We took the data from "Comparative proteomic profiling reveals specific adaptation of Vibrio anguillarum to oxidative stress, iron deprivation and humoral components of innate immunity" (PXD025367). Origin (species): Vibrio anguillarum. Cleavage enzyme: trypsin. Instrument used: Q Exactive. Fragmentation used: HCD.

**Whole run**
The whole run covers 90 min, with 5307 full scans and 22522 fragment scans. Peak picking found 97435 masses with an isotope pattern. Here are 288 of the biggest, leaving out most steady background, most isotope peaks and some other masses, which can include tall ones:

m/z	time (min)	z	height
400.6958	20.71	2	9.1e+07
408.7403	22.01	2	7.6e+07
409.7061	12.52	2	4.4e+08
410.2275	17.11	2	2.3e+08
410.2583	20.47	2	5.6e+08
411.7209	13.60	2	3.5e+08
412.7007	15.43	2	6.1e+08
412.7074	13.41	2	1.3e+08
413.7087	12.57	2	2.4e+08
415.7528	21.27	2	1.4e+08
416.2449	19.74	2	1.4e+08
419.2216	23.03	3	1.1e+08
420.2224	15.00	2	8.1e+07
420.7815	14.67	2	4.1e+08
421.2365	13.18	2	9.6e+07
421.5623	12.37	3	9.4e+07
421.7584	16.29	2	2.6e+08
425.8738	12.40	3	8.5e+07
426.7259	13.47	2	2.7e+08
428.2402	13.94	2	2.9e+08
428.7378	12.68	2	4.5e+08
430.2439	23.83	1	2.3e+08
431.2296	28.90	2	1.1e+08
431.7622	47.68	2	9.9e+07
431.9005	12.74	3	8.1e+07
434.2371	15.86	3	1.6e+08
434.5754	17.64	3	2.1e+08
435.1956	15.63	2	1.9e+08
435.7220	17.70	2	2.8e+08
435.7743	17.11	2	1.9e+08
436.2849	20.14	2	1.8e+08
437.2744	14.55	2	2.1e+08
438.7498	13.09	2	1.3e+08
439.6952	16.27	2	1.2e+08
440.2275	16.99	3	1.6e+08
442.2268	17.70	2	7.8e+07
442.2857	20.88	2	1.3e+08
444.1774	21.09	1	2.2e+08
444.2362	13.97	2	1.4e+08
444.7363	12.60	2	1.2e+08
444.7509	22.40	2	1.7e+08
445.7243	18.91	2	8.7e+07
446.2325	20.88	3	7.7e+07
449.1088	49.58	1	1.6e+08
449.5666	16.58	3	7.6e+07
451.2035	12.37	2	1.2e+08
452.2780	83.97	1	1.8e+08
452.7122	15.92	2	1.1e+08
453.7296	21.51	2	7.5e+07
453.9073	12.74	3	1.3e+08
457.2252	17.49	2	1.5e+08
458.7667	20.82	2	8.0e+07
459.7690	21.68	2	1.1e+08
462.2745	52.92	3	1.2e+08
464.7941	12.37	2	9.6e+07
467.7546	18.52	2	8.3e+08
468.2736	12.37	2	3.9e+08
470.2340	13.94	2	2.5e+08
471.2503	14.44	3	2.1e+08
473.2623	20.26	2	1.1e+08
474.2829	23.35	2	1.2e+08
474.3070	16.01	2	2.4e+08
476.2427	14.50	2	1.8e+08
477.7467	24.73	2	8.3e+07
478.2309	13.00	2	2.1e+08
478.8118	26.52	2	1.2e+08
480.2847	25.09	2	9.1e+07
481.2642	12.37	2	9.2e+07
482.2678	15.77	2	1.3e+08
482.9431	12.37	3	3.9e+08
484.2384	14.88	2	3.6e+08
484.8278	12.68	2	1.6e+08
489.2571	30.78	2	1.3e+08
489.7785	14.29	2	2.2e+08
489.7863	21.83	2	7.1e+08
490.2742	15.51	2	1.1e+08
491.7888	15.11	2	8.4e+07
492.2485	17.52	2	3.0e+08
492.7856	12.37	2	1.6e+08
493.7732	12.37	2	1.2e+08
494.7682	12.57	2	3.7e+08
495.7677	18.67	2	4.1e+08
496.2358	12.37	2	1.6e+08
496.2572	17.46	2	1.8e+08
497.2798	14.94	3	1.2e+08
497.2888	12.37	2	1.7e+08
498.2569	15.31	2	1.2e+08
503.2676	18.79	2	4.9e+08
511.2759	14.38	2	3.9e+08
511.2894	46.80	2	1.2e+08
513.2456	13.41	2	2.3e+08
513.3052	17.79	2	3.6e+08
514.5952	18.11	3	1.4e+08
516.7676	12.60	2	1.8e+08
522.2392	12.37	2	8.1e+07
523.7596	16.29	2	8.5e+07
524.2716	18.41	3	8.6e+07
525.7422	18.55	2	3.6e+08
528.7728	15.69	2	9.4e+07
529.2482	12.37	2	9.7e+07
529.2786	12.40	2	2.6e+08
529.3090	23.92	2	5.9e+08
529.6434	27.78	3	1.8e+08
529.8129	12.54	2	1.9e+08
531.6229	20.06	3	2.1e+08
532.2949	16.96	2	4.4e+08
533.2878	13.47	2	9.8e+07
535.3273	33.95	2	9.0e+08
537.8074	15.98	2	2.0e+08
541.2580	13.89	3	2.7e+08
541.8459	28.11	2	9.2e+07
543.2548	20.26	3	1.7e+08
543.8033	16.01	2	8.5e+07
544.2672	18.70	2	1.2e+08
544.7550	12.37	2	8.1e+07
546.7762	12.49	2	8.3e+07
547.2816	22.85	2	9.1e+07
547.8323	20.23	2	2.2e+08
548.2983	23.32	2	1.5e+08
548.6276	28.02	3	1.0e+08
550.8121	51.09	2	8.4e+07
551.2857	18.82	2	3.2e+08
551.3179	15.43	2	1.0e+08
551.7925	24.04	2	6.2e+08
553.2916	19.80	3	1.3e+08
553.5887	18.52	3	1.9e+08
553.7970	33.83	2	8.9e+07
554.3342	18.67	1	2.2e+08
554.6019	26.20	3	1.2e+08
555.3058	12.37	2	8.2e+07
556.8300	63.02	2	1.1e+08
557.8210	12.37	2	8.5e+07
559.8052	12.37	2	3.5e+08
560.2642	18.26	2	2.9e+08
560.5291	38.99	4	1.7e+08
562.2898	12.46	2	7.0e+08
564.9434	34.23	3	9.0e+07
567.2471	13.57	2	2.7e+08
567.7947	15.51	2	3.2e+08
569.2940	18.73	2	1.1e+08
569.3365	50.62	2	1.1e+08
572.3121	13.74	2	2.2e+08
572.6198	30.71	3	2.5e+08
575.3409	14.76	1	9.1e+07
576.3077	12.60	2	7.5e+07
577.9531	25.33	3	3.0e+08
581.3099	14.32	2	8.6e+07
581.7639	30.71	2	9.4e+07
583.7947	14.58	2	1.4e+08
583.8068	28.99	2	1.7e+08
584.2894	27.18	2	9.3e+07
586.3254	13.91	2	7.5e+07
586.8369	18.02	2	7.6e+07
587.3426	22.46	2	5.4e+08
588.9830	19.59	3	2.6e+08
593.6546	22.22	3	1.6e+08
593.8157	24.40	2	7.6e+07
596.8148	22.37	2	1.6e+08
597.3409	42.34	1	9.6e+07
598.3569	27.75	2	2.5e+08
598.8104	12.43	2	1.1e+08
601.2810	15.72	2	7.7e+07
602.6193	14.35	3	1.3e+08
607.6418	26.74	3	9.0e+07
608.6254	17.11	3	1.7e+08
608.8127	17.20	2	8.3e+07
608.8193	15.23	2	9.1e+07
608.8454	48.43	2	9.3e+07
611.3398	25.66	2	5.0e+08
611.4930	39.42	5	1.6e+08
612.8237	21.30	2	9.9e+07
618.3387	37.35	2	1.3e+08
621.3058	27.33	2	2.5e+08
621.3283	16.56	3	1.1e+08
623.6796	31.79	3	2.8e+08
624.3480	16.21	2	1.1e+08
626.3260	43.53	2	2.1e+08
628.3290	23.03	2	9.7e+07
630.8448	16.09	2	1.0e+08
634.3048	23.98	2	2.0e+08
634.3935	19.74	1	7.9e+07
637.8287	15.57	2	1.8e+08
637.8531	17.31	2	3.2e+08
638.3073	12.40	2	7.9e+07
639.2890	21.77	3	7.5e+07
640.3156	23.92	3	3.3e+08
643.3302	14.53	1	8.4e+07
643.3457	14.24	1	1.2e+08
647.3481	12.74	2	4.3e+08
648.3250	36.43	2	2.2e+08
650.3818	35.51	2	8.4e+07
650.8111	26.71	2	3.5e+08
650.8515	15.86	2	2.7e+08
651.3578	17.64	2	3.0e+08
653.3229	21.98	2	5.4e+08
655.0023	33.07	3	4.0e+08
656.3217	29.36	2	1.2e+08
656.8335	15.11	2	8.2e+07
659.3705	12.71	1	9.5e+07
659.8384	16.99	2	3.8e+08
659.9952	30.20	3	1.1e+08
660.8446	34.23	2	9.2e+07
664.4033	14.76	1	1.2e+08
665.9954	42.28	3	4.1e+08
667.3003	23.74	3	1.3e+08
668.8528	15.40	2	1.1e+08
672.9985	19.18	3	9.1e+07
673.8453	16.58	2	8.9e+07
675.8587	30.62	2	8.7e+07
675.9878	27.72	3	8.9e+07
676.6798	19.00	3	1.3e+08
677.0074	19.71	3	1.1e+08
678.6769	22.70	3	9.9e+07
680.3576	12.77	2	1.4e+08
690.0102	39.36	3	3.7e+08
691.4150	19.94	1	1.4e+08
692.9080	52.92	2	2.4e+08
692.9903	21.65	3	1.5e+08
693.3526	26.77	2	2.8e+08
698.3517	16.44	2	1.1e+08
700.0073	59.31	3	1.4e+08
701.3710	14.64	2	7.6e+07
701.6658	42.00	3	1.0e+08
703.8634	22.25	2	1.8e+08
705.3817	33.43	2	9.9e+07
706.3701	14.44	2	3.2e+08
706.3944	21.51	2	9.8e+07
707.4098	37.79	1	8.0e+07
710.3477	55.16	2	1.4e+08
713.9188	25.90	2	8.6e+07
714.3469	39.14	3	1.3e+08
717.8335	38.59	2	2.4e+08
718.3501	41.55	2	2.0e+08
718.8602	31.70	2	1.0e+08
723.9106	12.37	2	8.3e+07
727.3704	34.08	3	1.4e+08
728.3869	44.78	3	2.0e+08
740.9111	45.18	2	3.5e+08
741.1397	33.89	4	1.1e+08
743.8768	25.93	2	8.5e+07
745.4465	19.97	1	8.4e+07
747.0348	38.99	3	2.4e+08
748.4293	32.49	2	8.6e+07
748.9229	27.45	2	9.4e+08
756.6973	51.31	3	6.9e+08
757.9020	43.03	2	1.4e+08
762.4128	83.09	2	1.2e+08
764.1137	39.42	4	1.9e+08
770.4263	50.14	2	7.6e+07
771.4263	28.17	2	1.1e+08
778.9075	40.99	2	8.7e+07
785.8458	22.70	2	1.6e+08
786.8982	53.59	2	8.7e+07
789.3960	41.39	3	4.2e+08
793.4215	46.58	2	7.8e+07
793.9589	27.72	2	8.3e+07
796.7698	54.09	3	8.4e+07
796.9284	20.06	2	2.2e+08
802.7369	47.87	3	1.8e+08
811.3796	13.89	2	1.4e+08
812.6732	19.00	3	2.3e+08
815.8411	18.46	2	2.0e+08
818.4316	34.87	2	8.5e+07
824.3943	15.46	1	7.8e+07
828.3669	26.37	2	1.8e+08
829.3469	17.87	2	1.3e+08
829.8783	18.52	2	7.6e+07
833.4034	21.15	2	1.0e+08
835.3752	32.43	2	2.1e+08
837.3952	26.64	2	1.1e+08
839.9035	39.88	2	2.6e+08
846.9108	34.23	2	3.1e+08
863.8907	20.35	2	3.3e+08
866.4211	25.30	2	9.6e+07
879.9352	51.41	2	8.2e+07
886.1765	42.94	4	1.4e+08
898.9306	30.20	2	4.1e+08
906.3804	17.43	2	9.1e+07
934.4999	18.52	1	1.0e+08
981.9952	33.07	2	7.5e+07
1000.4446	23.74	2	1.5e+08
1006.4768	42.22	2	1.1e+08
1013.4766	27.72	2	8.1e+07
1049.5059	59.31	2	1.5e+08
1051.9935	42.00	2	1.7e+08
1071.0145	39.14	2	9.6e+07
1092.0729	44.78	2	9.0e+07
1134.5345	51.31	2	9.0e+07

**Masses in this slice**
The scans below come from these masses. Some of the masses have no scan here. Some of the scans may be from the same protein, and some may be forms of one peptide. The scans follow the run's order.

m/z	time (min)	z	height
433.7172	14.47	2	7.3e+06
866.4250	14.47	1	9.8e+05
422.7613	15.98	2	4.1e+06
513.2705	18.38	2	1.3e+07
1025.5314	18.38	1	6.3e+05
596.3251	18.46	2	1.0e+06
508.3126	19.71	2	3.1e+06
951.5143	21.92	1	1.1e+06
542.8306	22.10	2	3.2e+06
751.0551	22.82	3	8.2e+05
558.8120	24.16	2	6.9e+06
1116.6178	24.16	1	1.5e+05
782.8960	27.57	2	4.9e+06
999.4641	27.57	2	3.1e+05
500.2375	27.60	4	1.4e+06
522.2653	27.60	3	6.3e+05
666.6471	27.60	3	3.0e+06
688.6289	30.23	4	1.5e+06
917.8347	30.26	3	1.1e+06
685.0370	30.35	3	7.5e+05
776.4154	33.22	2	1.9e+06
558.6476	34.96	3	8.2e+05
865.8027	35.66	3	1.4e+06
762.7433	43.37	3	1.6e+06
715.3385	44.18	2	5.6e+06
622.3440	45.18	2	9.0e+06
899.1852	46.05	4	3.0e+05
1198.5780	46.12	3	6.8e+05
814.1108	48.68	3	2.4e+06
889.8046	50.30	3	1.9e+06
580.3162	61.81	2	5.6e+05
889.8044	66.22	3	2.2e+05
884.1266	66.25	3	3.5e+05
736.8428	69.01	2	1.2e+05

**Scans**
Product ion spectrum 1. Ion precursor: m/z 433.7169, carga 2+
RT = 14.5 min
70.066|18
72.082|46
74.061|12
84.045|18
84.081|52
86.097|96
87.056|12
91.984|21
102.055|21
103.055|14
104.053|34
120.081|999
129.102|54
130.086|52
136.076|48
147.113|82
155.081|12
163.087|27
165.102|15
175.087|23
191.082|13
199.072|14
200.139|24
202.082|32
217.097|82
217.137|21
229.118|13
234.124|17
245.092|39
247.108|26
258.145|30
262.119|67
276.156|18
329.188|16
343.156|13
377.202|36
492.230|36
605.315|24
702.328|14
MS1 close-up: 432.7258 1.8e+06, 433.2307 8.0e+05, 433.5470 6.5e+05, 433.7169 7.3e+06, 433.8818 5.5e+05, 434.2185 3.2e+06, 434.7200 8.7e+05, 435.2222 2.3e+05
Peptide call: FNIDTEK, 0.90
Fragment assignments: 74.061 is imm T, 84.045 is imm E-H2O, 84.081 is imm K-NH3, 86.097 is imm L/I, 87.056 is imm N, 102.055 is imm E, 120.081 is imm F, 129.102 is y1-H2O, 130.086 is y1-NH3, 147.113 is y1, 229.118 is internal ID, 234.124 is a2, 245.092 is b2-NH3, 258.145 is y2-H2O, 262.119 is b2, 276.156 is y2, 377.202 is y3, 492.230 is y4, 605.315 is y5, 702.328 is y6-NH3

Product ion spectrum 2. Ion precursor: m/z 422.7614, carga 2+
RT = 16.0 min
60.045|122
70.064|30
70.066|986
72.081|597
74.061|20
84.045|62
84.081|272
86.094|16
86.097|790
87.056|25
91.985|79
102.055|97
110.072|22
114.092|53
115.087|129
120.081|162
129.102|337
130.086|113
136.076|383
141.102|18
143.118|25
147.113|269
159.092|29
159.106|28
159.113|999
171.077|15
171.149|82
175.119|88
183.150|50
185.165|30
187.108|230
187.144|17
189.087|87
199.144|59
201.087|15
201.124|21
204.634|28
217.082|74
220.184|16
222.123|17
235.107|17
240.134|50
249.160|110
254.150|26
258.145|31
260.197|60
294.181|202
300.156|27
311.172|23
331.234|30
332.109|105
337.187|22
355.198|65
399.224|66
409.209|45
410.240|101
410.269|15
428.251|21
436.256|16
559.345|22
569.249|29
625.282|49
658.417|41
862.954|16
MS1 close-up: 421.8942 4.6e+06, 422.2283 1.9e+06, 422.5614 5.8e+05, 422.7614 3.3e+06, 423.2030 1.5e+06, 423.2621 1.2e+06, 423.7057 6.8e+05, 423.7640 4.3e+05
Peptide call: SVVVEAIK, 0.65
Fragment assignments: 60.045 is a1, 72.081 is imm V, 84.045 is imm E-H2O, 84.081 is imm K-NH3, 86.097 is imm L/I, 102.055 is imm E, 129.102 is y1-H2O, 130.086 is y1-NH3, 147.113 is y1, 159.113 is a2, 171.149 is internal VV-CO, 187.108 is b2, 199.144 is internal VV, 201.087 is internal EA, 260.197 is y2, 300.156 is internal VEA, 331.234 is y3, 399.224 is internal VVEA, 559.345 is y5, 658.417 is y6

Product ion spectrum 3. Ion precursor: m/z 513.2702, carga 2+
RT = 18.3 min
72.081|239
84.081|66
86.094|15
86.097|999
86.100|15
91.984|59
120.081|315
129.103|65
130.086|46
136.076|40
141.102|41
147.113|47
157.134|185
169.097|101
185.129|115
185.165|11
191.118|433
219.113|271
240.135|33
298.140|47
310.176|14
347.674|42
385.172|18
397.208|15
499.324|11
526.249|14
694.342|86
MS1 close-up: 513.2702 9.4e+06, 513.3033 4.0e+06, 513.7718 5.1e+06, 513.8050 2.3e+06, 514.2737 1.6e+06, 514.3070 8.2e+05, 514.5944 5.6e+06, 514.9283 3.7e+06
Peptide call: AFIPAESYK, 0.99
Fragment assignments: 84.081 is imm K-NH3, 86.097 is imm L/I, 120.081 is imm F, 129.103 is y1-H2O, 130.086 is y1-NH3, 136.076 is imm Y, 141.102 is internal PA-CO, 147.113 is y1, 169.097 is internal PA, 191.118 is a2, 219.113 is b2, 298.140 is internal PAE, 310.176 is y2, 347.674 is y6(2+), 385.172 is internal PAES, 397.208 is y3, 526.249 is y4, 694.342 is y6

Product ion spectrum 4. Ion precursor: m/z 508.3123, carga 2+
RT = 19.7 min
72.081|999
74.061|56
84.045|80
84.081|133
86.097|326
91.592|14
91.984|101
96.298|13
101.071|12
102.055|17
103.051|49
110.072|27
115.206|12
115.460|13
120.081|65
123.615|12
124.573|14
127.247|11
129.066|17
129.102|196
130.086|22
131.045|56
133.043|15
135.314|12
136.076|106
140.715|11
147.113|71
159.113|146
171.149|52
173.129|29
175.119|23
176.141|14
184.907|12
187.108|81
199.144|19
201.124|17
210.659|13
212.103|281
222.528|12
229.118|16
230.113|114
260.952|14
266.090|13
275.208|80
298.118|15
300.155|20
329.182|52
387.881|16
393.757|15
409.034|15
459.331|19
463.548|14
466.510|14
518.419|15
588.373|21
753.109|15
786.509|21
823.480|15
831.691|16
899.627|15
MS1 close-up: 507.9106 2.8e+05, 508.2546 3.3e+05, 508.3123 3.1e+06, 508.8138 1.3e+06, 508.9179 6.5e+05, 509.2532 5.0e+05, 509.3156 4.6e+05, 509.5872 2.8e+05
Peptide call: (carb)-SVVVEAIKK, 0.90
Fragment assignments: 72.081 is imm V, 84.045 is imm E-H2O, 84.081 is imm K-NH3, 86.097 is imm L/I, 102.055 is imm E, 103.051 is a1, 129.102 is y1-H2O, 130.086 is y1-NH3, 131.045 is b1, 147.113 is y1, 171.149 is internal VV-CO, 199.144 is internal VV, 201.124 is internal VE-CO, 212.103 is b2-H2O, 229.118 is internal VE, 230.113 is b2, 275.208 is y2, 300.155 is internal VEA, 329.182 is b3, 393.757 is y7(2+), 459.331 is y4, 588.373 is y5, 786.509 is y7

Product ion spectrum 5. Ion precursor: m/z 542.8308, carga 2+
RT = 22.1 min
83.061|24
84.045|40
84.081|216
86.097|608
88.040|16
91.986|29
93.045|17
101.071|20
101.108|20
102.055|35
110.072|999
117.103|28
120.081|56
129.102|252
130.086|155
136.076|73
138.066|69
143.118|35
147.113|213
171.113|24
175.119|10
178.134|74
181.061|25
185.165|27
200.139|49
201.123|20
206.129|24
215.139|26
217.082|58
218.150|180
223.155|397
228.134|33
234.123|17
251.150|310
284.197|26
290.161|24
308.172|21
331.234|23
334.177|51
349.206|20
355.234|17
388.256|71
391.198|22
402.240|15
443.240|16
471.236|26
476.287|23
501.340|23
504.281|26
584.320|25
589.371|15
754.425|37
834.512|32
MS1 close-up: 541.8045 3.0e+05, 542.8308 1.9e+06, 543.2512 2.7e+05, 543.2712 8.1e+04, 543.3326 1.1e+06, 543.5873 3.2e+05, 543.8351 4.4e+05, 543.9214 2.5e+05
Peptide call: HLGYILGIAK, 0.99
Fragment assignments: 84.081 is imm K-NH3, 86.097 is imm L/I, 101.108 is imm K, 110.072 is imm H, 129.102 is y1-H2O, 130.086 is y1-NH3, 136.076 is imm Y, 143.118 is internal LG-CO, 147.113 is y1, 171.113 is internal LG, 200.139 is y2-H2O, 201.123 is y2-NH3, 218.150 is y2, 223.155 is a2, 251.150 is b2, 284.197 is internal ILG, 290.161 is b3-H2O, 308.172 is b3, 331.234 is y3, 334.177 is internal LGY, 349.206 is b6(2+), 355.234 is internal LGIA, 388.256 is y4, 443.240 is a4, 471.236 is b4, 501.340 is y5, 584.320 is b5, 754.425 is b7, 834.512 is y8

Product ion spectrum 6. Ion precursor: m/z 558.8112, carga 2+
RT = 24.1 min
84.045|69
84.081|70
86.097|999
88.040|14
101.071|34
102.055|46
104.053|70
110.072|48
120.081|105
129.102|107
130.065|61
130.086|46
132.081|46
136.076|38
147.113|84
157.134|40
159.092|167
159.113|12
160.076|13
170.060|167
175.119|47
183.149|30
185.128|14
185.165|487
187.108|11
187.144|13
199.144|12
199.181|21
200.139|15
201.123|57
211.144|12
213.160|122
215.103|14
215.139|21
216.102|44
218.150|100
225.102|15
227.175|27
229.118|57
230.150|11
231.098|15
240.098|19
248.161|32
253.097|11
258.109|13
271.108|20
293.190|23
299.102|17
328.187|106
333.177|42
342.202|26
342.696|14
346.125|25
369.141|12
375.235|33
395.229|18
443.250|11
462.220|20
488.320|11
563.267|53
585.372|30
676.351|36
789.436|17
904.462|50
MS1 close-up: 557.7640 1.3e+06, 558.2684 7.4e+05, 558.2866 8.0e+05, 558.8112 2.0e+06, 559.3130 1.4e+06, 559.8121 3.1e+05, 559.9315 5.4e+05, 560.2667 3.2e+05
Peptide call: IVDLLTEDAK, 0.99
Fragment assignments: 84.045 is imm E-H2O, 84.081 is imm K-NH3, 86.097 is imm L/I, 88.040 is imm D, 102.055 is imm E, 129.102 is y1-H2O, 130.086 is y1-NH3, 147.113 is y1, 185.165 is a2, 187.108 is internal VD-CO, 187.144 is internal LT-CO, 199.181 is internal LL-CO, 200.139 is y2-H2O, 201.123 is y2-NH3, 213.160 is b2, 215.103 is internal VD, 215.139 is internal LT, 218.150 is y2, 227.175 is internal LL, 229.118 is internal DL, 231.098 is internal TE, 328.187 is b3, 333.177 is y3, 342.202 is internal DLL, 346.125 is internal TED, 443.250 is internal DLLT, 462.220 is y4, 563.267 is y5, 676.351 is y6, 789.436 is y7, 904.462 is y8

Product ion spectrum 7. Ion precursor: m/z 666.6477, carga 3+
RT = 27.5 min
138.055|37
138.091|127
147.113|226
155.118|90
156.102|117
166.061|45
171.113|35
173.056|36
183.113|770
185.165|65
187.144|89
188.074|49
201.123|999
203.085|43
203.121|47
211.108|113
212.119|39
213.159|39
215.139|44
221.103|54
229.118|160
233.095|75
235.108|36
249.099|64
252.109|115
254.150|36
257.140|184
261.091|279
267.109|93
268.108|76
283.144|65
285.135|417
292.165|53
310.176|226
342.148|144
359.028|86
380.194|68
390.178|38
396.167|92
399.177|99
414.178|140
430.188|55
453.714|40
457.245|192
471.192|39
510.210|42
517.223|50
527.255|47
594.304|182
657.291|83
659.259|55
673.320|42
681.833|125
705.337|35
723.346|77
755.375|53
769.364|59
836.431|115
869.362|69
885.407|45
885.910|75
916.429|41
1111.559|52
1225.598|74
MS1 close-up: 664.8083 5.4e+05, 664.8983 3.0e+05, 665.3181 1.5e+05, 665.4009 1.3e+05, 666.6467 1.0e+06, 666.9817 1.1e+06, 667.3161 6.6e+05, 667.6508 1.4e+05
Peptide call: EVMEFHNFQLEHFYK, 0.99
Fragment assignments: 147.113 is y1, 201.123 is a2, 211.108 is b2-H2O, 229.118 is b2, 233.095 is internal ME-CO, 249.099 is internal EH-H2O, 252.109 is internal HN, 257.140 is internal FH-CO, 261.091 is internal ME, 267.109 is internal EH, 285.135 is internal FH, 292.165 is y2-H2O, 310.176 is y2, 342.148 is b3-H2O, 380.194 is internal LEH, 390.178 is internal NFQ, 396.167 is internal EFH-H2O, 399.177 is internal FHN, 414.178 is internal EFH, 457.245 is y3, 471.192 is b4-H2O, 594.304 is y4, 673.320 is y10-NH3(2+), 681.833 is y10(2+), 705.337 is y5-H2O, 723.346 is y5, 755.375 is y11(2+), 836.431 is y6, 869.362 is b7-H2O, 885.407 is y13(2+), 885.910 is y13(2+) 13C, 1111.559 is y8, 1225.598 is y9

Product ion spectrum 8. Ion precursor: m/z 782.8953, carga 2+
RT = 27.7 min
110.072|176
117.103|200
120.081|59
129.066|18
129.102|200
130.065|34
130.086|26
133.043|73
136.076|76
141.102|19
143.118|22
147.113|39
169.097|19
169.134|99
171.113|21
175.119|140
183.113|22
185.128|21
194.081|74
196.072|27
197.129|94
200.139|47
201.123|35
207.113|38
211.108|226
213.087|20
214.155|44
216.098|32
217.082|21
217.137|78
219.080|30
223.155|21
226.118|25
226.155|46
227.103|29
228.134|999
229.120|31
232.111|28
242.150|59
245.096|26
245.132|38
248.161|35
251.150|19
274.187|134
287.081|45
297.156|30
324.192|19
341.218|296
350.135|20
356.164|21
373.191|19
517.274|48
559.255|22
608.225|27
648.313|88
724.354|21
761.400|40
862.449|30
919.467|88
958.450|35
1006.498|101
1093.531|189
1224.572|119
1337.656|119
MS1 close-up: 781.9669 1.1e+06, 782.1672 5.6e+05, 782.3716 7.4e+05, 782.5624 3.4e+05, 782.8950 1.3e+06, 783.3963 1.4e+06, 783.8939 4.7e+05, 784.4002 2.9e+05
Peptide call: VQLMSSGTIMNEVR, 0.99
Fragment assignments: 175.119 is y1, 200.139 is a2, 201.123 is internal EV-CO, 211.108 is b2-NH3, 214.155 is internal QL-CO, 217.137 is internal LM-CO, 219.080 is internal MS, 228.134 is b2, 229.120 is internal EV, 242.150 is internal QL, 245.132 is internal LM, 274.187 is y2, 324.192 is b3-NH3, 341.218 is b3, 373.191 is internal QLM, 517.274 is y4, 648.313 is y5, 724.354 is y13-H2O(2+), 761.400 is y6, 862.449 is y7, 919.467 is y8, 1006.498 is y9, 1093.531 is y10, 1224.572 is y11, 1337.656 is y12

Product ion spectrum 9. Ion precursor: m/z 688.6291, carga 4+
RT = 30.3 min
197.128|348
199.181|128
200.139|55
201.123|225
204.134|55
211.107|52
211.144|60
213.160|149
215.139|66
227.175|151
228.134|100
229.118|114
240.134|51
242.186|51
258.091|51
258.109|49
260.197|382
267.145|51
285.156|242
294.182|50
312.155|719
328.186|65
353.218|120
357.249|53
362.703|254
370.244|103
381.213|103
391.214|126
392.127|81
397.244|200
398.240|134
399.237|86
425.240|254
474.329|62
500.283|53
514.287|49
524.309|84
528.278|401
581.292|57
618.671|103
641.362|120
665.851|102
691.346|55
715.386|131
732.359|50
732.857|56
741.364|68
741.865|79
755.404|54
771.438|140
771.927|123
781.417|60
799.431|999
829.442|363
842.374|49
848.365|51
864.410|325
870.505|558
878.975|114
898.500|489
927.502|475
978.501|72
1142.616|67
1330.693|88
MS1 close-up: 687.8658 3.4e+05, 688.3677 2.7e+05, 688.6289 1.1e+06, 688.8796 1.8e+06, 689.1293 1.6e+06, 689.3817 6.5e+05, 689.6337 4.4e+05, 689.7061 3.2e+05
Peptide call: RIEELTGVPVDIVSTGPDRNETIIK, 0.99
Fragment assignments: 197.128 is internal VP, 199.181 is internal II-CO, 201.123 is internal DI-CO, 213.160 is internal IV, 215.139 is internal LT, 227.175 is internal II, 229.118 is internal DI, 242.186 is y2-H2O, 260.197 is y2, 312.155 is internal PVD, 328.186 is internal VDI, 353.218 is internal GVPV, 362.703 is b6-H2O(2+), 391.214 is b7-H2O(2+), 399.237 is b3, 425.240 is internal PVDI, 474.329 is y4, 500.283 is a4, 524.309 is internal PVDIV, 528.278 is b4, 618.671 is y17(3+), 641.362 is b5, 665.851 is y12(2+), 715.386 is y13(2+), 771.438 is a7, 771.927 is y14(2+), 781.417 is b7-H2O, 799.431 is b7, 829.442 is y15(2+), 870.505 is a8, 878.975 is y16(2+), 898.500 is b8, 927.502 is y17(2+), 1142.616 is y10, 1330.693 is y12

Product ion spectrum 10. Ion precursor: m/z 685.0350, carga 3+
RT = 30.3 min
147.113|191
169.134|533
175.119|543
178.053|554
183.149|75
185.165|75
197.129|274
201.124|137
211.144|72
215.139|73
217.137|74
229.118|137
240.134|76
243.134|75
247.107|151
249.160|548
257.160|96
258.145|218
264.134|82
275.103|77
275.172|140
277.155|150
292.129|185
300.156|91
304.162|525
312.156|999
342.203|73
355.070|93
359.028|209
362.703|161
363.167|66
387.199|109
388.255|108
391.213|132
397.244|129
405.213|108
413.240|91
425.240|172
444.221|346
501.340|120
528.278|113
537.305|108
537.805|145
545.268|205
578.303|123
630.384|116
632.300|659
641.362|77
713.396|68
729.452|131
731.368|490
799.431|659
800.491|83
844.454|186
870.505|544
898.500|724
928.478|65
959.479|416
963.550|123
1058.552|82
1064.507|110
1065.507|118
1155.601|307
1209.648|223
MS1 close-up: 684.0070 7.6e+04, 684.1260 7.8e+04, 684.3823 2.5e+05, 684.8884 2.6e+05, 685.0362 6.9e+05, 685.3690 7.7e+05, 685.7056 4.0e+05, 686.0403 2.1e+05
Compared with scan 9, this peptide measures about 698.40 Da lighter. Shared peaks include that scan's b4, b5, b7 and b8. Moved by the same mass, divided by the ion's charge: scan 9's y10 to 444.221 (y4 here), y12 to 632.300 (y6 here), y17(2+) to 578.303 (y11(2+) here).
Peptide call: RIEELTGVPVDIVSTGPDR, 0.99
Fragment assignments: 169.134 is internal VP-CO, 175.119 is y1, 197.129 is internal VP, 201.124 is internal DI-CO, 215.139 is internal LT, 229.118 is internal DI, 240.134 is internal TGV-H2O, 243.134 is internal IE, 258.145 is internal TGV, 264.134 is y5-H2O(2+), 312.156 is internal PVD, 362.703 is b6-H2O(2+), 387.199 is y3, 391.213 is b7-H2O(2+), 425.240 is internal PVDI, 444.221 is y4, 528.278 is b4, 545.268 is y5, 578.303 is y11(2+), 632.300 is y6, 641.362 is b5, 731.368 is y7, 799.431 is b7, 844.454 is y8, 870.505 is a8, 898.500 is b8, 959.479 is y9, 1058.552 is y10, 1155.601 is y11, 1209.648 is b11

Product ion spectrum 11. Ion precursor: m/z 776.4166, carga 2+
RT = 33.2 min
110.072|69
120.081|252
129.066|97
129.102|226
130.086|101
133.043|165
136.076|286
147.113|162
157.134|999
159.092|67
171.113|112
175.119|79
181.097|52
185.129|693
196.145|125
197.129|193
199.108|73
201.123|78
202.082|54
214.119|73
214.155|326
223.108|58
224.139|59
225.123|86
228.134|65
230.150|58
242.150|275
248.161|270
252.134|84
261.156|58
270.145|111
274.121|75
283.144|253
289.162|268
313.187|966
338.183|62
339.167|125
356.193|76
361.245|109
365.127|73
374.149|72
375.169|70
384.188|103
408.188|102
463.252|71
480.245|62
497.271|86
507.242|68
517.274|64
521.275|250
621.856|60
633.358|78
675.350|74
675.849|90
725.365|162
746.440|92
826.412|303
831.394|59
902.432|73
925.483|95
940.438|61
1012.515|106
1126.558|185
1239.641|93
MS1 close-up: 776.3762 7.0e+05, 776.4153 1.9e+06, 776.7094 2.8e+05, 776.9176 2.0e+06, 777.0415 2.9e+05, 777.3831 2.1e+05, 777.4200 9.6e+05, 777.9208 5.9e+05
Peptide call: AIQINSVTGFC(cam)LTK, 0.99
Fragment assignments: 120.081 is imm F, 129.102 is y1-H2O, 130.086 is y1-NH3, 133.043 is imm C(cam), 147.113 is y1, 157.134 is a2, 185.129 is b2, 201.123 is internal VT, 202.082 is internal NS, 214.155 is internal IQ-CO, 228.134 is internal IN, 230.150 is y2-H2O, 242.150 is internal IQ, 248.161 is y2, 274.121 is internal C(cam)L, 313.187 is b3, 356.193 is internal QIN, 361.245 is y3, 365.127 is internal GFC(cam), 375.169 is internal C(cam)LT, 521.275 is y4, 675.350 is y12-H2O(2+), 675.849 is y12-H2O(2+) 13C, 725.365 is y6, 826.412 is y7, 925.483 is y8, 1012.515 is y9, 1126.558 is y10, 1239.641 is y11

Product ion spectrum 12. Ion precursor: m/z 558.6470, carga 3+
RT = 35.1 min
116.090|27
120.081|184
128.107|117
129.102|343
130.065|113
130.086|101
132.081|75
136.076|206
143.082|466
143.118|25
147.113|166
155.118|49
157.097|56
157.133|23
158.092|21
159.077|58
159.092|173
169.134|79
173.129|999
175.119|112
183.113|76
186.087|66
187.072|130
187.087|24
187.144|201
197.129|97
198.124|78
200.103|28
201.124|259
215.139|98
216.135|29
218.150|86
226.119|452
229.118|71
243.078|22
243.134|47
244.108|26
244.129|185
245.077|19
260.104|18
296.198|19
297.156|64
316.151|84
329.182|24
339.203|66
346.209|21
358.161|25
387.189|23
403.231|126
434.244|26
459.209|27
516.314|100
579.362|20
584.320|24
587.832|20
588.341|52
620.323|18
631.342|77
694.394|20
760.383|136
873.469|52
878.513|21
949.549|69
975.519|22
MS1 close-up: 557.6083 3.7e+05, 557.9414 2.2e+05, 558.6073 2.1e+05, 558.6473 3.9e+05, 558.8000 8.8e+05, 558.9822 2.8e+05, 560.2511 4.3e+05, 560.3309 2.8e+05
Peptide call: SIDALPQAALDYIKR, 0.99
Fragment assignments: 136.076 is imm Y, 158.092 is y1-NH3, 173.129 is a2, 175.119 is y1, 183.113 is b2-H2O, 201.124 is b2, 297.156 is internal PQA, 316.151 is b3, 339.203 is internal LPQ, 387.189 is b4, 579.362 is y4, 587.832 is y10(2+), 694.394 is y5, 878.513 is y7, 949.549 is y8

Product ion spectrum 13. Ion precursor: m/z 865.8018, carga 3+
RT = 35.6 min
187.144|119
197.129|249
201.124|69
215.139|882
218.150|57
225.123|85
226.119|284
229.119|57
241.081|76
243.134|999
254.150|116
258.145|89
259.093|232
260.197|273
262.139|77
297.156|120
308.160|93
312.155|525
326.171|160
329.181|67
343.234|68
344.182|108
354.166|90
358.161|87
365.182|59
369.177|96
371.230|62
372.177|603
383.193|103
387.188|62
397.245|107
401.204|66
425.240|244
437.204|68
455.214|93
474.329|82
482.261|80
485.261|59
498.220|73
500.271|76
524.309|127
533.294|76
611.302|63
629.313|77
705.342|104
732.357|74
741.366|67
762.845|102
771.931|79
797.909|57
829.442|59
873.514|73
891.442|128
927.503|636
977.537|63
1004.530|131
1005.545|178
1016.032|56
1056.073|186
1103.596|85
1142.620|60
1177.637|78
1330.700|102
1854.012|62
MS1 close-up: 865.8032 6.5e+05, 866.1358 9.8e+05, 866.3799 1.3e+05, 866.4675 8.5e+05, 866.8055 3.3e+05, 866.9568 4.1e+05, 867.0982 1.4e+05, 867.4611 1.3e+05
Against scan 9, this peptide measures about 156.10 Da lighter. The peaks in common include scan 9's y2, y4, y10, y12, y14(2+), y15(2+) and y17(2+). Shifted by that mass: that scan's b3 to 243.134 (b2 here), b4 to 372.177 (b3 here), b5 to 485.261 (b4 here).
Peptide call: IEELTGVPVDIVSTGPDRNETIIK, 0.99
Fragment assignments: 187.144 is y3(2+), 197.129 is internal VP, 201.124 is internal DI-CO, 215.139 is a2, 225.123 is b2-H2O, 229.119 is internal DI, 241.081 is internal EE-H2O, 243.134 is b2, 254.150 is internal GVP, 258.145 is internal TGV, 259.093 is internal EE, 260.197 is y2, 312.155 is internal PVD, 344.182 is a3, 354.166 is b3-H2O, 371.230 is internal LTGV, 372.177 is b3, 401.204 is internal ELTG, 425.240 is internal PVDI, 474.329 is y4, 485.261 is b4, 524.309 is internal PVDIV, 771.931 is y14(2+), 829.442 is y15(2+), 873.514 is y7, 927.503 is y17(2+), 1005.545 is y19(2+), 1056.073 is y20(2+), 1142.620 is y10, 1330.700 is y12, 1854.012 is y17

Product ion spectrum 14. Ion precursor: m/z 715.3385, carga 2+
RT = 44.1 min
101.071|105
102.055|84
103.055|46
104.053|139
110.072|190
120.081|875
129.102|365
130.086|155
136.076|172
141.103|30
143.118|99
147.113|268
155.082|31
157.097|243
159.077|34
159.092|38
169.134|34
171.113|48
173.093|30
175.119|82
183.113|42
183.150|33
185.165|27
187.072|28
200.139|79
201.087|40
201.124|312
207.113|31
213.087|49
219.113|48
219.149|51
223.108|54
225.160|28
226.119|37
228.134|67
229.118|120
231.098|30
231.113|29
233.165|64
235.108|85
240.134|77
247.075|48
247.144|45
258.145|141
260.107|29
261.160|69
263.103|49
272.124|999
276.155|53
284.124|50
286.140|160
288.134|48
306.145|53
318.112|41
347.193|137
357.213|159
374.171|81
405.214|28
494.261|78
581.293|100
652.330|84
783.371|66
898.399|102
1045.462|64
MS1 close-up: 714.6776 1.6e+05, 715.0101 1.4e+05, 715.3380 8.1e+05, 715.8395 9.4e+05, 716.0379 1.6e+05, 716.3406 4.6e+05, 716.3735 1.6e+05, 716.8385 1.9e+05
Peptide call: VGDLFDMASFAEK, 0.99
Fragment assignments: 102.055 is imm E, 104.053 is imm M, 120.081 is imm F, 129.102 is a2, 130.086 is y1-NH3, 147.113 is y1, 157.097 is b2, 159.077 is internal AS, 173.093 is internal AE-CO, 201.087 is internal AE, 201.124 is internal DL-CO, 207.113 is internal SF-CO, 219.113 is internal FA, 229.118 is internal DL, 233.165 is internal LF-CO, 235.108 is internal SF, 247.075 is internal DM, 258.145 is y2-H2O, 261.160 is internal LF, 263.103 is internal FD, 272.124 is b3, 276.155 is y2, 286.140 is internal GDL, 288.134 is internal ASF-H2O, 306.145 is internal ASF, 318.112 is internal DMA, 347.193 is y3, 494.261 is y4, 581.293 is y5, 652.330 is y6, 783.371 is y7, 898.399 is y8, 1045.462 is y9

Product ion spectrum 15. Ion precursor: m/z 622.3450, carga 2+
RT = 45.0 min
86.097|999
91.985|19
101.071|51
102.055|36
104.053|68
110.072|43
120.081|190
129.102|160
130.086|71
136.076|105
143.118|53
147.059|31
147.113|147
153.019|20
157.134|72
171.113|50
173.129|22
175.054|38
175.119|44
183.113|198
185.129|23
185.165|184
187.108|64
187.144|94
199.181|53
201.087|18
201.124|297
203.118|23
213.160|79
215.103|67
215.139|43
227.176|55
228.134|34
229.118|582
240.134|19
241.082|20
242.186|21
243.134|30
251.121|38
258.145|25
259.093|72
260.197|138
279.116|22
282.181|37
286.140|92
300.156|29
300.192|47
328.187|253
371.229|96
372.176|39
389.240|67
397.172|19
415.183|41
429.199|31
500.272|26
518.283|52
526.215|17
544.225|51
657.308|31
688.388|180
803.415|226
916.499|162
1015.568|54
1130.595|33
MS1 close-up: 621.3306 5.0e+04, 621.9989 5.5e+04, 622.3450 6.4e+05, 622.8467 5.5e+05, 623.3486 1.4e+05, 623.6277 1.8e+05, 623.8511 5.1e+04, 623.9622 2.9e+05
Peptide call: LDVLDGLEELK, 0.99
Fragment assignments: 86.097 is imm L/I, 102.055 is imm E, 129.102 is y1-H2O, 130.086 is y1-NH3, 143.118 is internal GL-CO, 147.113 is y1, 171.113 is internal GL, 185.165 is internal VL-CO, 187.108 is internal DV-CO, 201.124 is a2, 213.160 is internal VL, 215.103 is internal DV, 215.139 is internal LE-CO, 229.118 is b2, 241.082 is internal EE-H2O, 242.186 is y2-H2O, 243.134 is internal LE, 259.093 is internal EE, 260.197 is y2, 286.140 is internal LDG, 300.156 is internal GLE, 300.192 is a3, 328.187 is b3, 371.229 is y3-H2O, 372.176 is internal LEE, 389.240 is y3, 415.183 is internal DGLE, 429.199 is internal GLEE, 500.272 is y4-H2O, 518.283 is y4, 688.388 is y6, 803.415 is y7, 916.499 is y8, 1015.568 is y9, 1130.595 is y10

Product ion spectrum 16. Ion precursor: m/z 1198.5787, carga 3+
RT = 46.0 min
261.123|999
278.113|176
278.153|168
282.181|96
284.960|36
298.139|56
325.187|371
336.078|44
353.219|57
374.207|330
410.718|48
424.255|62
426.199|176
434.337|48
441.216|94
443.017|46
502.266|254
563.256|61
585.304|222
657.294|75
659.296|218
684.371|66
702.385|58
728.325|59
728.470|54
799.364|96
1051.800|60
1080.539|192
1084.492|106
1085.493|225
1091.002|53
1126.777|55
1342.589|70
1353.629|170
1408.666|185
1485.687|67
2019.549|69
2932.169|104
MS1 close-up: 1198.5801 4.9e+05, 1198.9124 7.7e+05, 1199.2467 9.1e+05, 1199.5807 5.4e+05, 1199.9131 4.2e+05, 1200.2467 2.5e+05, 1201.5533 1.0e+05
Peptide call: YNMLHPEAQPQVPYIQTVMGSEPAIAATDYMK, 0.90
Fragment assignments: 261.123 is y2-NH3, 278.113 is b2, 278.153 is y2, 282.181 is internal PAI, 298.139 is internal PEA, 325.187 is internal PQV, 353.219 is internal PAIA, 374.207 is internal PYI, 424.255 is internal PAIAA, 426.199 is internal PEAQ, 441.216 is y3, 502.266 is internal PYIQ, 585.304 is internal PQVPY, 657.294 is y5, 659.296 is b5, 702.385 is internal PYIQTV, 728.325 is y6, 799.364 is y7, 1080.539 is y10, 1084.492 is b9, 1353.629 is y13, 1408.666 is b12

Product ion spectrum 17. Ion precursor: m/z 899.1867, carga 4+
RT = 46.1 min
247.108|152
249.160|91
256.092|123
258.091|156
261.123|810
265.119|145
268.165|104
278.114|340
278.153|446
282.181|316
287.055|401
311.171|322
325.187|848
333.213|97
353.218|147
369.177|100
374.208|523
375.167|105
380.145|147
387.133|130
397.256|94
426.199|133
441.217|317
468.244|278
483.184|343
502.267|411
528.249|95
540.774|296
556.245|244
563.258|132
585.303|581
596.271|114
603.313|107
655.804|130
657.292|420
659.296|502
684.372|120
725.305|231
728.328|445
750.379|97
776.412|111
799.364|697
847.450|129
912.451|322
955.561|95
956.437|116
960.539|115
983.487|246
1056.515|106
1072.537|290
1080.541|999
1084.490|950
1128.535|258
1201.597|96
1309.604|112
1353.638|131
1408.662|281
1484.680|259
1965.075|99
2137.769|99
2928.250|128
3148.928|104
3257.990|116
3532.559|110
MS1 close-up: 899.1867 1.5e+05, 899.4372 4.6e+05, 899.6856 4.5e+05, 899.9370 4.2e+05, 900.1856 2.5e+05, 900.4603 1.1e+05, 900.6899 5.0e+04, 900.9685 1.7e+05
The same neutral mass as scan 16, at another charge and at about the same time. The peaks in common include scan 16's b12, y2, y3, y5, y6, y7, y10 and y13.
Peptide call: YNMLHPEAQPQVPYIQTVMGSEPAIAATDYMK, 0.99
Fragment assignments: 261.123 is internal PY, 278.114 is b2, 278.153 is y2, 282.181 is internal PAI, 325.187 is internal PQV, 353.218 is internal PAIA, 374.208 is internal PYI, 380.145 is internal TDY, 426.199 is internal PEAQ, 441.217 is y3, 502.267 is internal PYIQ, 540.774 is y10(2+), 556.245 is y4, 585.303 is internal PQVPY, 603.313 is internal PYIQT, 657.292 is y5, 659.296 is b5, 728.328 is y6, 799.364 is y7, 912.451 is y8, 956.437 is b8, 983.487 is y9, 1080.541 is y10, 1084.490 is b9, 1309.604 is b11, 1353.638 is y13, 1408.662 is b12, 1484.680 is y14

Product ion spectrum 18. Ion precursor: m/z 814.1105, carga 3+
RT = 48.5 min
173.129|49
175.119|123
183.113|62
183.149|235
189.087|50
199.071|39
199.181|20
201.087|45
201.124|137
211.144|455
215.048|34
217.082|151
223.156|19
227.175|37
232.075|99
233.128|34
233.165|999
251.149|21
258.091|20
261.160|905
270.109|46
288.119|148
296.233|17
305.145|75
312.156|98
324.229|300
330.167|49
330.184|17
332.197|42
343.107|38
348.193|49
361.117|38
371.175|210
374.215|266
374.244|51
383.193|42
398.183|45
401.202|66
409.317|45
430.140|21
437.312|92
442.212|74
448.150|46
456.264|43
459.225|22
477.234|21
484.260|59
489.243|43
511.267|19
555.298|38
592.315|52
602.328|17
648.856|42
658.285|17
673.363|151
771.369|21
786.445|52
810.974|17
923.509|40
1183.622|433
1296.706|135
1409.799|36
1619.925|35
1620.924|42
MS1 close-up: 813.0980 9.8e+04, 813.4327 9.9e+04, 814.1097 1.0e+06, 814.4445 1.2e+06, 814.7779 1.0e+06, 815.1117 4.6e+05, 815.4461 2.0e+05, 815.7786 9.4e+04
Peptide call: LFISEAC(cam)PLILPYHIALDQAR, 0.99
Fragment assignments: 173.129 is internal IS-CO, 175.119 is y1, 183.113 is internal IS-H2O, 183.149 is internal PL-CO, 189.087 is internal SE-CO, 199.071 is internal SE-H2O, 199.181 is internal LI-CO, 201.087 is internal EA, 201.124 is internal IS, 211.144 is internal PL, 217.082 is internal SE, 223.156 is internal HI-CO, 227.175 is internal LI, 232.075 is internal AC(cam), 233.165 is a2, 251.149 is internal HI, 258.091 is internal C(cam)P, 261.160 is b2, 270.109 is internal SEA-H2O, 288.119 is internal SEA, 312.156 is internal ISE-H2O, 324.229 is internal PLI, 330.167 is internal ISE, 330.184 is internal FIS-H2O, 343.107 is internal EAC(cam)-H2O, 348.193 is internal FIS, 361.117 is internal EAC(cam), 371.175 is internal C(cam)PL, 374.215 is y3, 374.244 is b3, 398.183 is internal PYH, 401.202 is internal ISEA, 437.312 is internal PLIL, 442.212 is internal AC(cam)PL, 448.150 is internal SEAC(cam), 477.234 is internal FISE, 484.260 is internal C(cam)PLI, 489.243 is y4, 511.267 is internal LPYH, 592.315 is y10(2+), 602.328 is y5, 648.856 is y11(2+), 673.363 is y6, 786.445 is y7, 923.509 is y8, 1183.622 is y10, 1296.706 is y11, 1409.799 is y12, 1619.925 is y14, 1620.924 is y14 13C

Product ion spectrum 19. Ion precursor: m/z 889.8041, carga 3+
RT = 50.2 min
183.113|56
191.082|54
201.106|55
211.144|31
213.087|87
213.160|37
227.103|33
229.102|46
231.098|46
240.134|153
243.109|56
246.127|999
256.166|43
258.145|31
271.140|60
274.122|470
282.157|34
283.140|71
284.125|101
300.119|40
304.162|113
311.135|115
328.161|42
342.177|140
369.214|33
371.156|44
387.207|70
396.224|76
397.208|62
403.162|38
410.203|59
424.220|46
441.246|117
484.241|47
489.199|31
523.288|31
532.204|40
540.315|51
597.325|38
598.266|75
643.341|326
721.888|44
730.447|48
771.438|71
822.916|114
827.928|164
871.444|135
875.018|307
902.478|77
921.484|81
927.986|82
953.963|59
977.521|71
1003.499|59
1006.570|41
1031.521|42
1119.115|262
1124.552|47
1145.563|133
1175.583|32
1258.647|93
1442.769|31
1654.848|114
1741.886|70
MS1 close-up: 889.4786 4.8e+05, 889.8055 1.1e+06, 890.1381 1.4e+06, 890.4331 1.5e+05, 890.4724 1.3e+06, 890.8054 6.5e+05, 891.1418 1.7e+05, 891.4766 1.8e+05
Peptide call: C(cam)IIGNGVVLSPDALINEMKPLEER, 0.99
Fragment assignments: 211.144 is internal PL, 213.087 is internal PD, 213.160 is internal VL, 246.127 is a2, 256.166 is internal GVV, 271.140 is internal NGV, 274.122 is b2, 284.125 is internal PDA, 300.119 is internal SPD, 304.162 is y2, 328.161 is internal GNGV, 342.177 is internal IGNG, 371.156 is internal SPDA, 387.207 is b3, 397.208 is internal PDAL, 598.266 is b6-NH3, 643.341 is y5, 721.888 is y12(2+), 771.438 is y6, 827.928 is y14(2+), 871.444 is y15(2+), 902.478 is y7, 927.986 is y16(2+), 977.521 is y17(2+), 1031.521 is y8, 1145.563 is y9, 1258.647 is y10, 1442.769 is y12, 1654.848 is y14, 1741.886 is y15

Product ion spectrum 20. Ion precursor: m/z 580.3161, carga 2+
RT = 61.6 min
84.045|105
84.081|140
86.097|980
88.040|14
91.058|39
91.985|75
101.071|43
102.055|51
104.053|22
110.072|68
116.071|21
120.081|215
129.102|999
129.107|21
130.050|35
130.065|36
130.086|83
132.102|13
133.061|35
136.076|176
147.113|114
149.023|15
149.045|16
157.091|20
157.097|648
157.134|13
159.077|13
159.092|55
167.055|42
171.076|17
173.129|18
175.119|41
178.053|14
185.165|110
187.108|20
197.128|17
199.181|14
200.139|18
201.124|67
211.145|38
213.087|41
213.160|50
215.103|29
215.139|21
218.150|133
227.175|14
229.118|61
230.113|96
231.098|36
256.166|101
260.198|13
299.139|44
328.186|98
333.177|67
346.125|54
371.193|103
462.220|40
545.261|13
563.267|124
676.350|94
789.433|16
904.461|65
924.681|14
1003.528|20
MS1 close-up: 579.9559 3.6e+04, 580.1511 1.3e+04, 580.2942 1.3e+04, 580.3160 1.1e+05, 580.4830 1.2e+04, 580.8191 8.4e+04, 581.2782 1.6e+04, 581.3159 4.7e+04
Compared with scan 6, the neutral mass is about 43.01 Da heavier. Shared peaks include scan 6's y1, y2, y3, y4, y5, y6, y7 and y8. Moved by the same mass: scan 6's b2 to 256.166, b3 to 371.193.
Peptide call: (carb)-IVDLLTEDAK, 0.90
Fragment assignments: 84.045 is imm E-H2O, 84.081 is imm K-NH3, 86.097 is imm L/I, 88.040 is imm D, 102.055 is imm E, 129.102 is a1, 130.086 is y1-NH3, 147.113 is y1, 157.097 is b1, 187.108 is internal VD-CO, 197.128 is internal LT-H2O, 199.181 is internal LL-CO, 200.139 is y2-H2O, 201.124 is y2-NH3, 213.087 is internal TE-H2O, 215.103 is internal VD, 215.139 is internal LT, 218.150 is y2, 227.175 is internal LL, 229.118 is internal DL, 231.098 is internal TE, 256.166 is b2, 328.186 is internal VDL, 333.177 is y3, 346.125 is internal TED, 371.193 is b3, 462.220 is y4, 545.261 is y5-H2O, 563.267 is y5, 676.350 is y6, 789.433 is y7, 904.461 is y8, 1003.528 is y9

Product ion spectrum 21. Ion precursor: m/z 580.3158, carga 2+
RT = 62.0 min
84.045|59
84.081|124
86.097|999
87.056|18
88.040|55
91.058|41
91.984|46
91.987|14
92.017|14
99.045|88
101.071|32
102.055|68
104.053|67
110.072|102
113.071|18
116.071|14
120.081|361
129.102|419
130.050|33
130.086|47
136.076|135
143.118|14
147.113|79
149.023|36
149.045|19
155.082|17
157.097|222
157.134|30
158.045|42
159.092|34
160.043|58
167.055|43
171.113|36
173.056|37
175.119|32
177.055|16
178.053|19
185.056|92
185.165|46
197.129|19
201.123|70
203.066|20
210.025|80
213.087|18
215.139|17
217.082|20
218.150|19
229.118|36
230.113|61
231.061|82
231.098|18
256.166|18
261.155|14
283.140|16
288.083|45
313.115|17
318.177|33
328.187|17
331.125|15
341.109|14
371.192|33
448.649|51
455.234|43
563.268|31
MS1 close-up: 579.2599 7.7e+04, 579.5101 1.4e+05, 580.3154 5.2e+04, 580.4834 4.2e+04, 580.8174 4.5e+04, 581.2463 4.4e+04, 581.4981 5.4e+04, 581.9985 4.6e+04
Peptide call: (carb)-IVDLLTEDAK, 0.40
Fragment assignments: 84.045 is imm E-H2O, 84.081 is imm K-NH3, 86.097 is imm L/I, 88.040 is imm D, 102.055 is imm E, 129.102 is a1, 130.086 is y1-NH3, 147.113 is y1, 157.097 is b1, 197.129 is internal LT-H2O, 201.123 is y2-NH3, 213.087 is internal TE-H2O, 215.139 is internal LT, 218.150 is y2, 229.118 is internal DL, 231.098 is internal TE, 256.166 is b2, 328.187 is internal VDL, 371.192 is b3, 563.268 is y5

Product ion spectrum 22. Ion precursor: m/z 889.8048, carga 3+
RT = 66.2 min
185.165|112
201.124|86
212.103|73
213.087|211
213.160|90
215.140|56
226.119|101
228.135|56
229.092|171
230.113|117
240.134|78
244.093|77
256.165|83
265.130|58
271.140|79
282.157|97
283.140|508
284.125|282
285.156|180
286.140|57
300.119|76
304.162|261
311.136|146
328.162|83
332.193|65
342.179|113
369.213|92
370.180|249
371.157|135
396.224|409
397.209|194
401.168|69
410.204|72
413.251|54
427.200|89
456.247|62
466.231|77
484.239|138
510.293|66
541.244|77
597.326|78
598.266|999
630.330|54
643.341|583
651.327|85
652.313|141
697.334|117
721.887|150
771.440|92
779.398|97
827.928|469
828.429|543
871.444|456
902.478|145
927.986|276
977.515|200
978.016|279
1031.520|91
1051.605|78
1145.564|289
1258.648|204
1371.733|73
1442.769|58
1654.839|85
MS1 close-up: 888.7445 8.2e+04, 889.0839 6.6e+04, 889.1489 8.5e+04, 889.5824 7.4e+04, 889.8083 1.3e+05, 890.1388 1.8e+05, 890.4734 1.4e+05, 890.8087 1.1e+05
Same precursor as scan 19, but 16 min later. The peaks in common include that scan's y10, y12, y12(2+), y14, y14(2+), y15(2+), y16(2+) and y17(2+).
Peptide call: C(cam)IIGNGVVLSPDALINEMKPLEER, 0.99
Fragment assignments: 185.165 is internal VL-CO, 201.124 is internal LS, 213.087 is internal PD, 213.160 is internal VL, 228.135 is internal IN, 229.092 is internal GNG, 244.093 is internal NE, 256.165 is internal GVV, 271.140 is internal NGV, 284.125 is internal PDA, 285.156 is internal IGN, 300.119 is internal SPD, 304.162 is y2, 328.162 is internal GNGV, 342.179 is internal IGNG, 371.157 is internal SPDA, 397.209 is internal PDAL, 510.293 is internal PDALI, 541.244 is b5-NH3, 598.266 is b6-NH3, 643.341 is y5, 697.334 is b7-NH3, 721.887 is y12(2+), 771.440 is y6, 779.398 is y13(2+), 827.928 is y14(2+), 828.429 is y14(2+) 13C, 871.444 is y15(2+), 902.478 is y7, 927.986 is y16(2+), 977.515 is y17(2+), 978.016 is y17(2+) 13C, 1031.520 is y8, 1145.564 is y9, 1258.648 is y10, 1371.733 is y11, 1442.769 is y12, 1654.839 is y14

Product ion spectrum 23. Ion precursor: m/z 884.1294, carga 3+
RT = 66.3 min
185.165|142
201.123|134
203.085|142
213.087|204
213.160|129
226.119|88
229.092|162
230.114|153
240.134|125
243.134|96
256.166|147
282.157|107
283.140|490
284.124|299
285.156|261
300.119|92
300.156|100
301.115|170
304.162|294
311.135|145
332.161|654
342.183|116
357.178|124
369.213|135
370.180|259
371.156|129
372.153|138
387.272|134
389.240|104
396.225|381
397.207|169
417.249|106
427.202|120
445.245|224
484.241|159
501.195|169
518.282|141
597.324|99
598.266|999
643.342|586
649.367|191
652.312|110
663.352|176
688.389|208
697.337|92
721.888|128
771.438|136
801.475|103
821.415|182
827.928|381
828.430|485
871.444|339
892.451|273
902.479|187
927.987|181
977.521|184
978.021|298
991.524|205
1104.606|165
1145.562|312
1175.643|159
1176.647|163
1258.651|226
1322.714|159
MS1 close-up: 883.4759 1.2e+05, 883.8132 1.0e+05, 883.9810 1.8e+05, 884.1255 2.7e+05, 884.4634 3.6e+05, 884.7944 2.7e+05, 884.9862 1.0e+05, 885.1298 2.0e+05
Against scan 19, the neutral mass is about 17.02 Da lighter. The peaks in common include that scan's y7, y9, y10, y12(2+), y14(2+), y15(2+), y16(2+) and y17(2+). Moved by the same mass: scan 19's b3 to 370.180.
Peptide call: C(pyrocam)IIGNGVVLSPDALINEMKPLEER, 0.70
Fragment assignments: 229.092 is internal GNG, 256.166 is internal GVV, 284.124 is internal PDA, 285.156 is internal IGN, 300.119 is internal SPD, 300.156 is internal DAL, 304.162 is y2, 342.183 is a3, 357.178 is internal INE, 370.180 is b3, 371.156 is internal SPDA, 397.207 is internal PDAL, 427.202 is b4, 598.266 is b6, 643.342 is y5, 697.337 is b7, 721.888 is y12(2+), 771.438 is y6, 827.928 is y14(2+), 828.430 is y14(2+) 13C, 871.444 is y15(2+), 902.479 is y7, 927.987 is y16(2+), 977.521 is y17(2+), 978.021 is y17(2+) 13C, 1145.562 is y9, 1258.651 is y10

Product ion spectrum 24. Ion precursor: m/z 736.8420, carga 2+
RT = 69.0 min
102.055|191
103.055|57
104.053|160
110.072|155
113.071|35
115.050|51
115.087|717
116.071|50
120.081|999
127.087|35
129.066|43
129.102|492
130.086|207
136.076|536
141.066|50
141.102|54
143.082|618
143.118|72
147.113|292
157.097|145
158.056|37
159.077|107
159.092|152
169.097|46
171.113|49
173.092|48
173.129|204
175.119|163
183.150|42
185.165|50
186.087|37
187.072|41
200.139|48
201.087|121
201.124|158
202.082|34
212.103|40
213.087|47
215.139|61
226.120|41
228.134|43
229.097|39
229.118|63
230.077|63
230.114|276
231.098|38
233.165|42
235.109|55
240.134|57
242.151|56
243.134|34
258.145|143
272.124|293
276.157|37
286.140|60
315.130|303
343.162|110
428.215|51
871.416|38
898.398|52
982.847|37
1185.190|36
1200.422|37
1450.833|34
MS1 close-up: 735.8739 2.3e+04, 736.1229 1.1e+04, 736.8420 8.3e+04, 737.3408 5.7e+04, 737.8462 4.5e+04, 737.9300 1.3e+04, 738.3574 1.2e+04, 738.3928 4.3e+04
Against scan 14, the neutral mass is about 43.01 Da heavier. The peaks in common include that scan's y1, y2 and y8. Shifted by that mass: that scan's b3 to 315.130.
Peptide call: (carb)-VGDLFDMASFAEK, 0.55
Fragment assignments: 102.055 is imm E, 104.053 is imm M, 115.087 is a1, 120.081 is imm F, 129.102 is y1-H2O, 130.086 is y1-NH3, 141.066 is internal AS-H2O, 143.082 is b1, 147.113 is y1, 159.077 is internal AS, 173.092 is internal AE-CO, 201.087 is internal AE, 201.124 is internal DL-CO, 229.118 is internal DL, 235.109 is internal SF, 258.145 is y2-H2O, 276.157 is y2, 286.140 is internal GDL, 315.130 is b3, 428.215 is b4, 898.398 is y8

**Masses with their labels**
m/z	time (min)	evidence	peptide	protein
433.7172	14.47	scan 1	FNIDTEK	aceE
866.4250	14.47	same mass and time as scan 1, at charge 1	FNIDTEK	aceE
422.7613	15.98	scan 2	SVVVEAIK (uncertain)	aceE, if the peptide is right
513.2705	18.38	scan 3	AFIPAESYK	aceE
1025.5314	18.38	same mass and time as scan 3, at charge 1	AFIPAESYK	aceE
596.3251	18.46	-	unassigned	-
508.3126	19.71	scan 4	(carb)-SVVVEAIKK	aceE
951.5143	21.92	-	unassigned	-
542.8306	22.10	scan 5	HLGYILGIAK	purA
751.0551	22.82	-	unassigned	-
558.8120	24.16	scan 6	IVDLLTEDAK	purA
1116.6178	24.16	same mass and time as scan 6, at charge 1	IVDLLTEDAK	purA
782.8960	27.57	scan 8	VQLMSSGTIMNEVR	aceE
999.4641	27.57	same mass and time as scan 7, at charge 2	EVMEFHNFQLEHFYK	purA
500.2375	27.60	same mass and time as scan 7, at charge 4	EVMEFHNFQLEHFYK	purA
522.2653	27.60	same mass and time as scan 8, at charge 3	VQLMSSGTIMNEVR	aceE
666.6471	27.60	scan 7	EVMEFHNFQLEHFYK	purA
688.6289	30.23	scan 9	RIEELTGVPVDIVSTGPDRNETIIK	purA
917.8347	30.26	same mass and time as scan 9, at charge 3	RIEELTGVPVDIVSTGPDRNETIIK	purA
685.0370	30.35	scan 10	RIEELTGVPVDIVSTGPDR	purA
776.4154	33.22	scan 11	AIQINSVTGFC(cam)LTK	purA
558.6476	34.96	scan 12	SIDALPQAALDYIKR	purA
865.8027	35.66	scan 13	IEELTGVPVDIVSTGPDRNETIIK	purA
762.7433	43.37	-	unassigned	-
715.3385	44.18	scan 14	VGDLFDMASFAEK	purA
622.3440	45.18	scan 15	LDVLDGLEELK	purA
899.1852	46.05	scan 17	YNMLHPEAQPQVPYIQTVMGSEPAIAATDYMK	aceE
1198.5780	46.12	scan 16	YNMLHPEAQPQVPYIQTVMGSEPAIAATDYMK	aceE
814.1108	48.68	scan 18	LFISEAC(cam)PLILPYHIALDQAR	purA
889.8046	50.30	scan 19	C(cam)IIGNGVVLSPDALINEMKPLEER	purA
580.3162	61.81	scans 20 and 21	(carb)-IVDLLTEDAK	purA
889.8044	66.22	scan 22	C(cam)IIGNGVVLSPDALINEMKPLEER	purA
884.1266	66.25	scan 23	C(pyrocam)IIGNGVVLSPDALINEMKPLEER (uncertain)	purA, if the peptide is right
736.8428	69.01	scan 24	(carb)-VGDLFDMASFAEK (uncertain)	purA, if the peptide is right

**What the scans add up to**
- Scans 1, 3, 4, 8, 16 and 17: 5 peptides of Pyruvate dehydrogenase E1 component (aceE, A0A289G9Q7). These scans cover residues 731-744, 779-810, 818-826 and 870-885 of its 891 residues. Scan 2 may belong here too.
- Scans 5, 6, 7, 9, 10, 11, 12, 13, 14, 15, 18, 19, 20 and 22: 12 peptides of Adenylosuccinate synthetase (purA, A0ABD4QTR5). These scans cover residues 20-29, 67-90, 98-118, 149-161, 164-178, 259-268, 319-343 and 388-426 of its 432 residues. Scans 21, 23 and 24 may belong here too.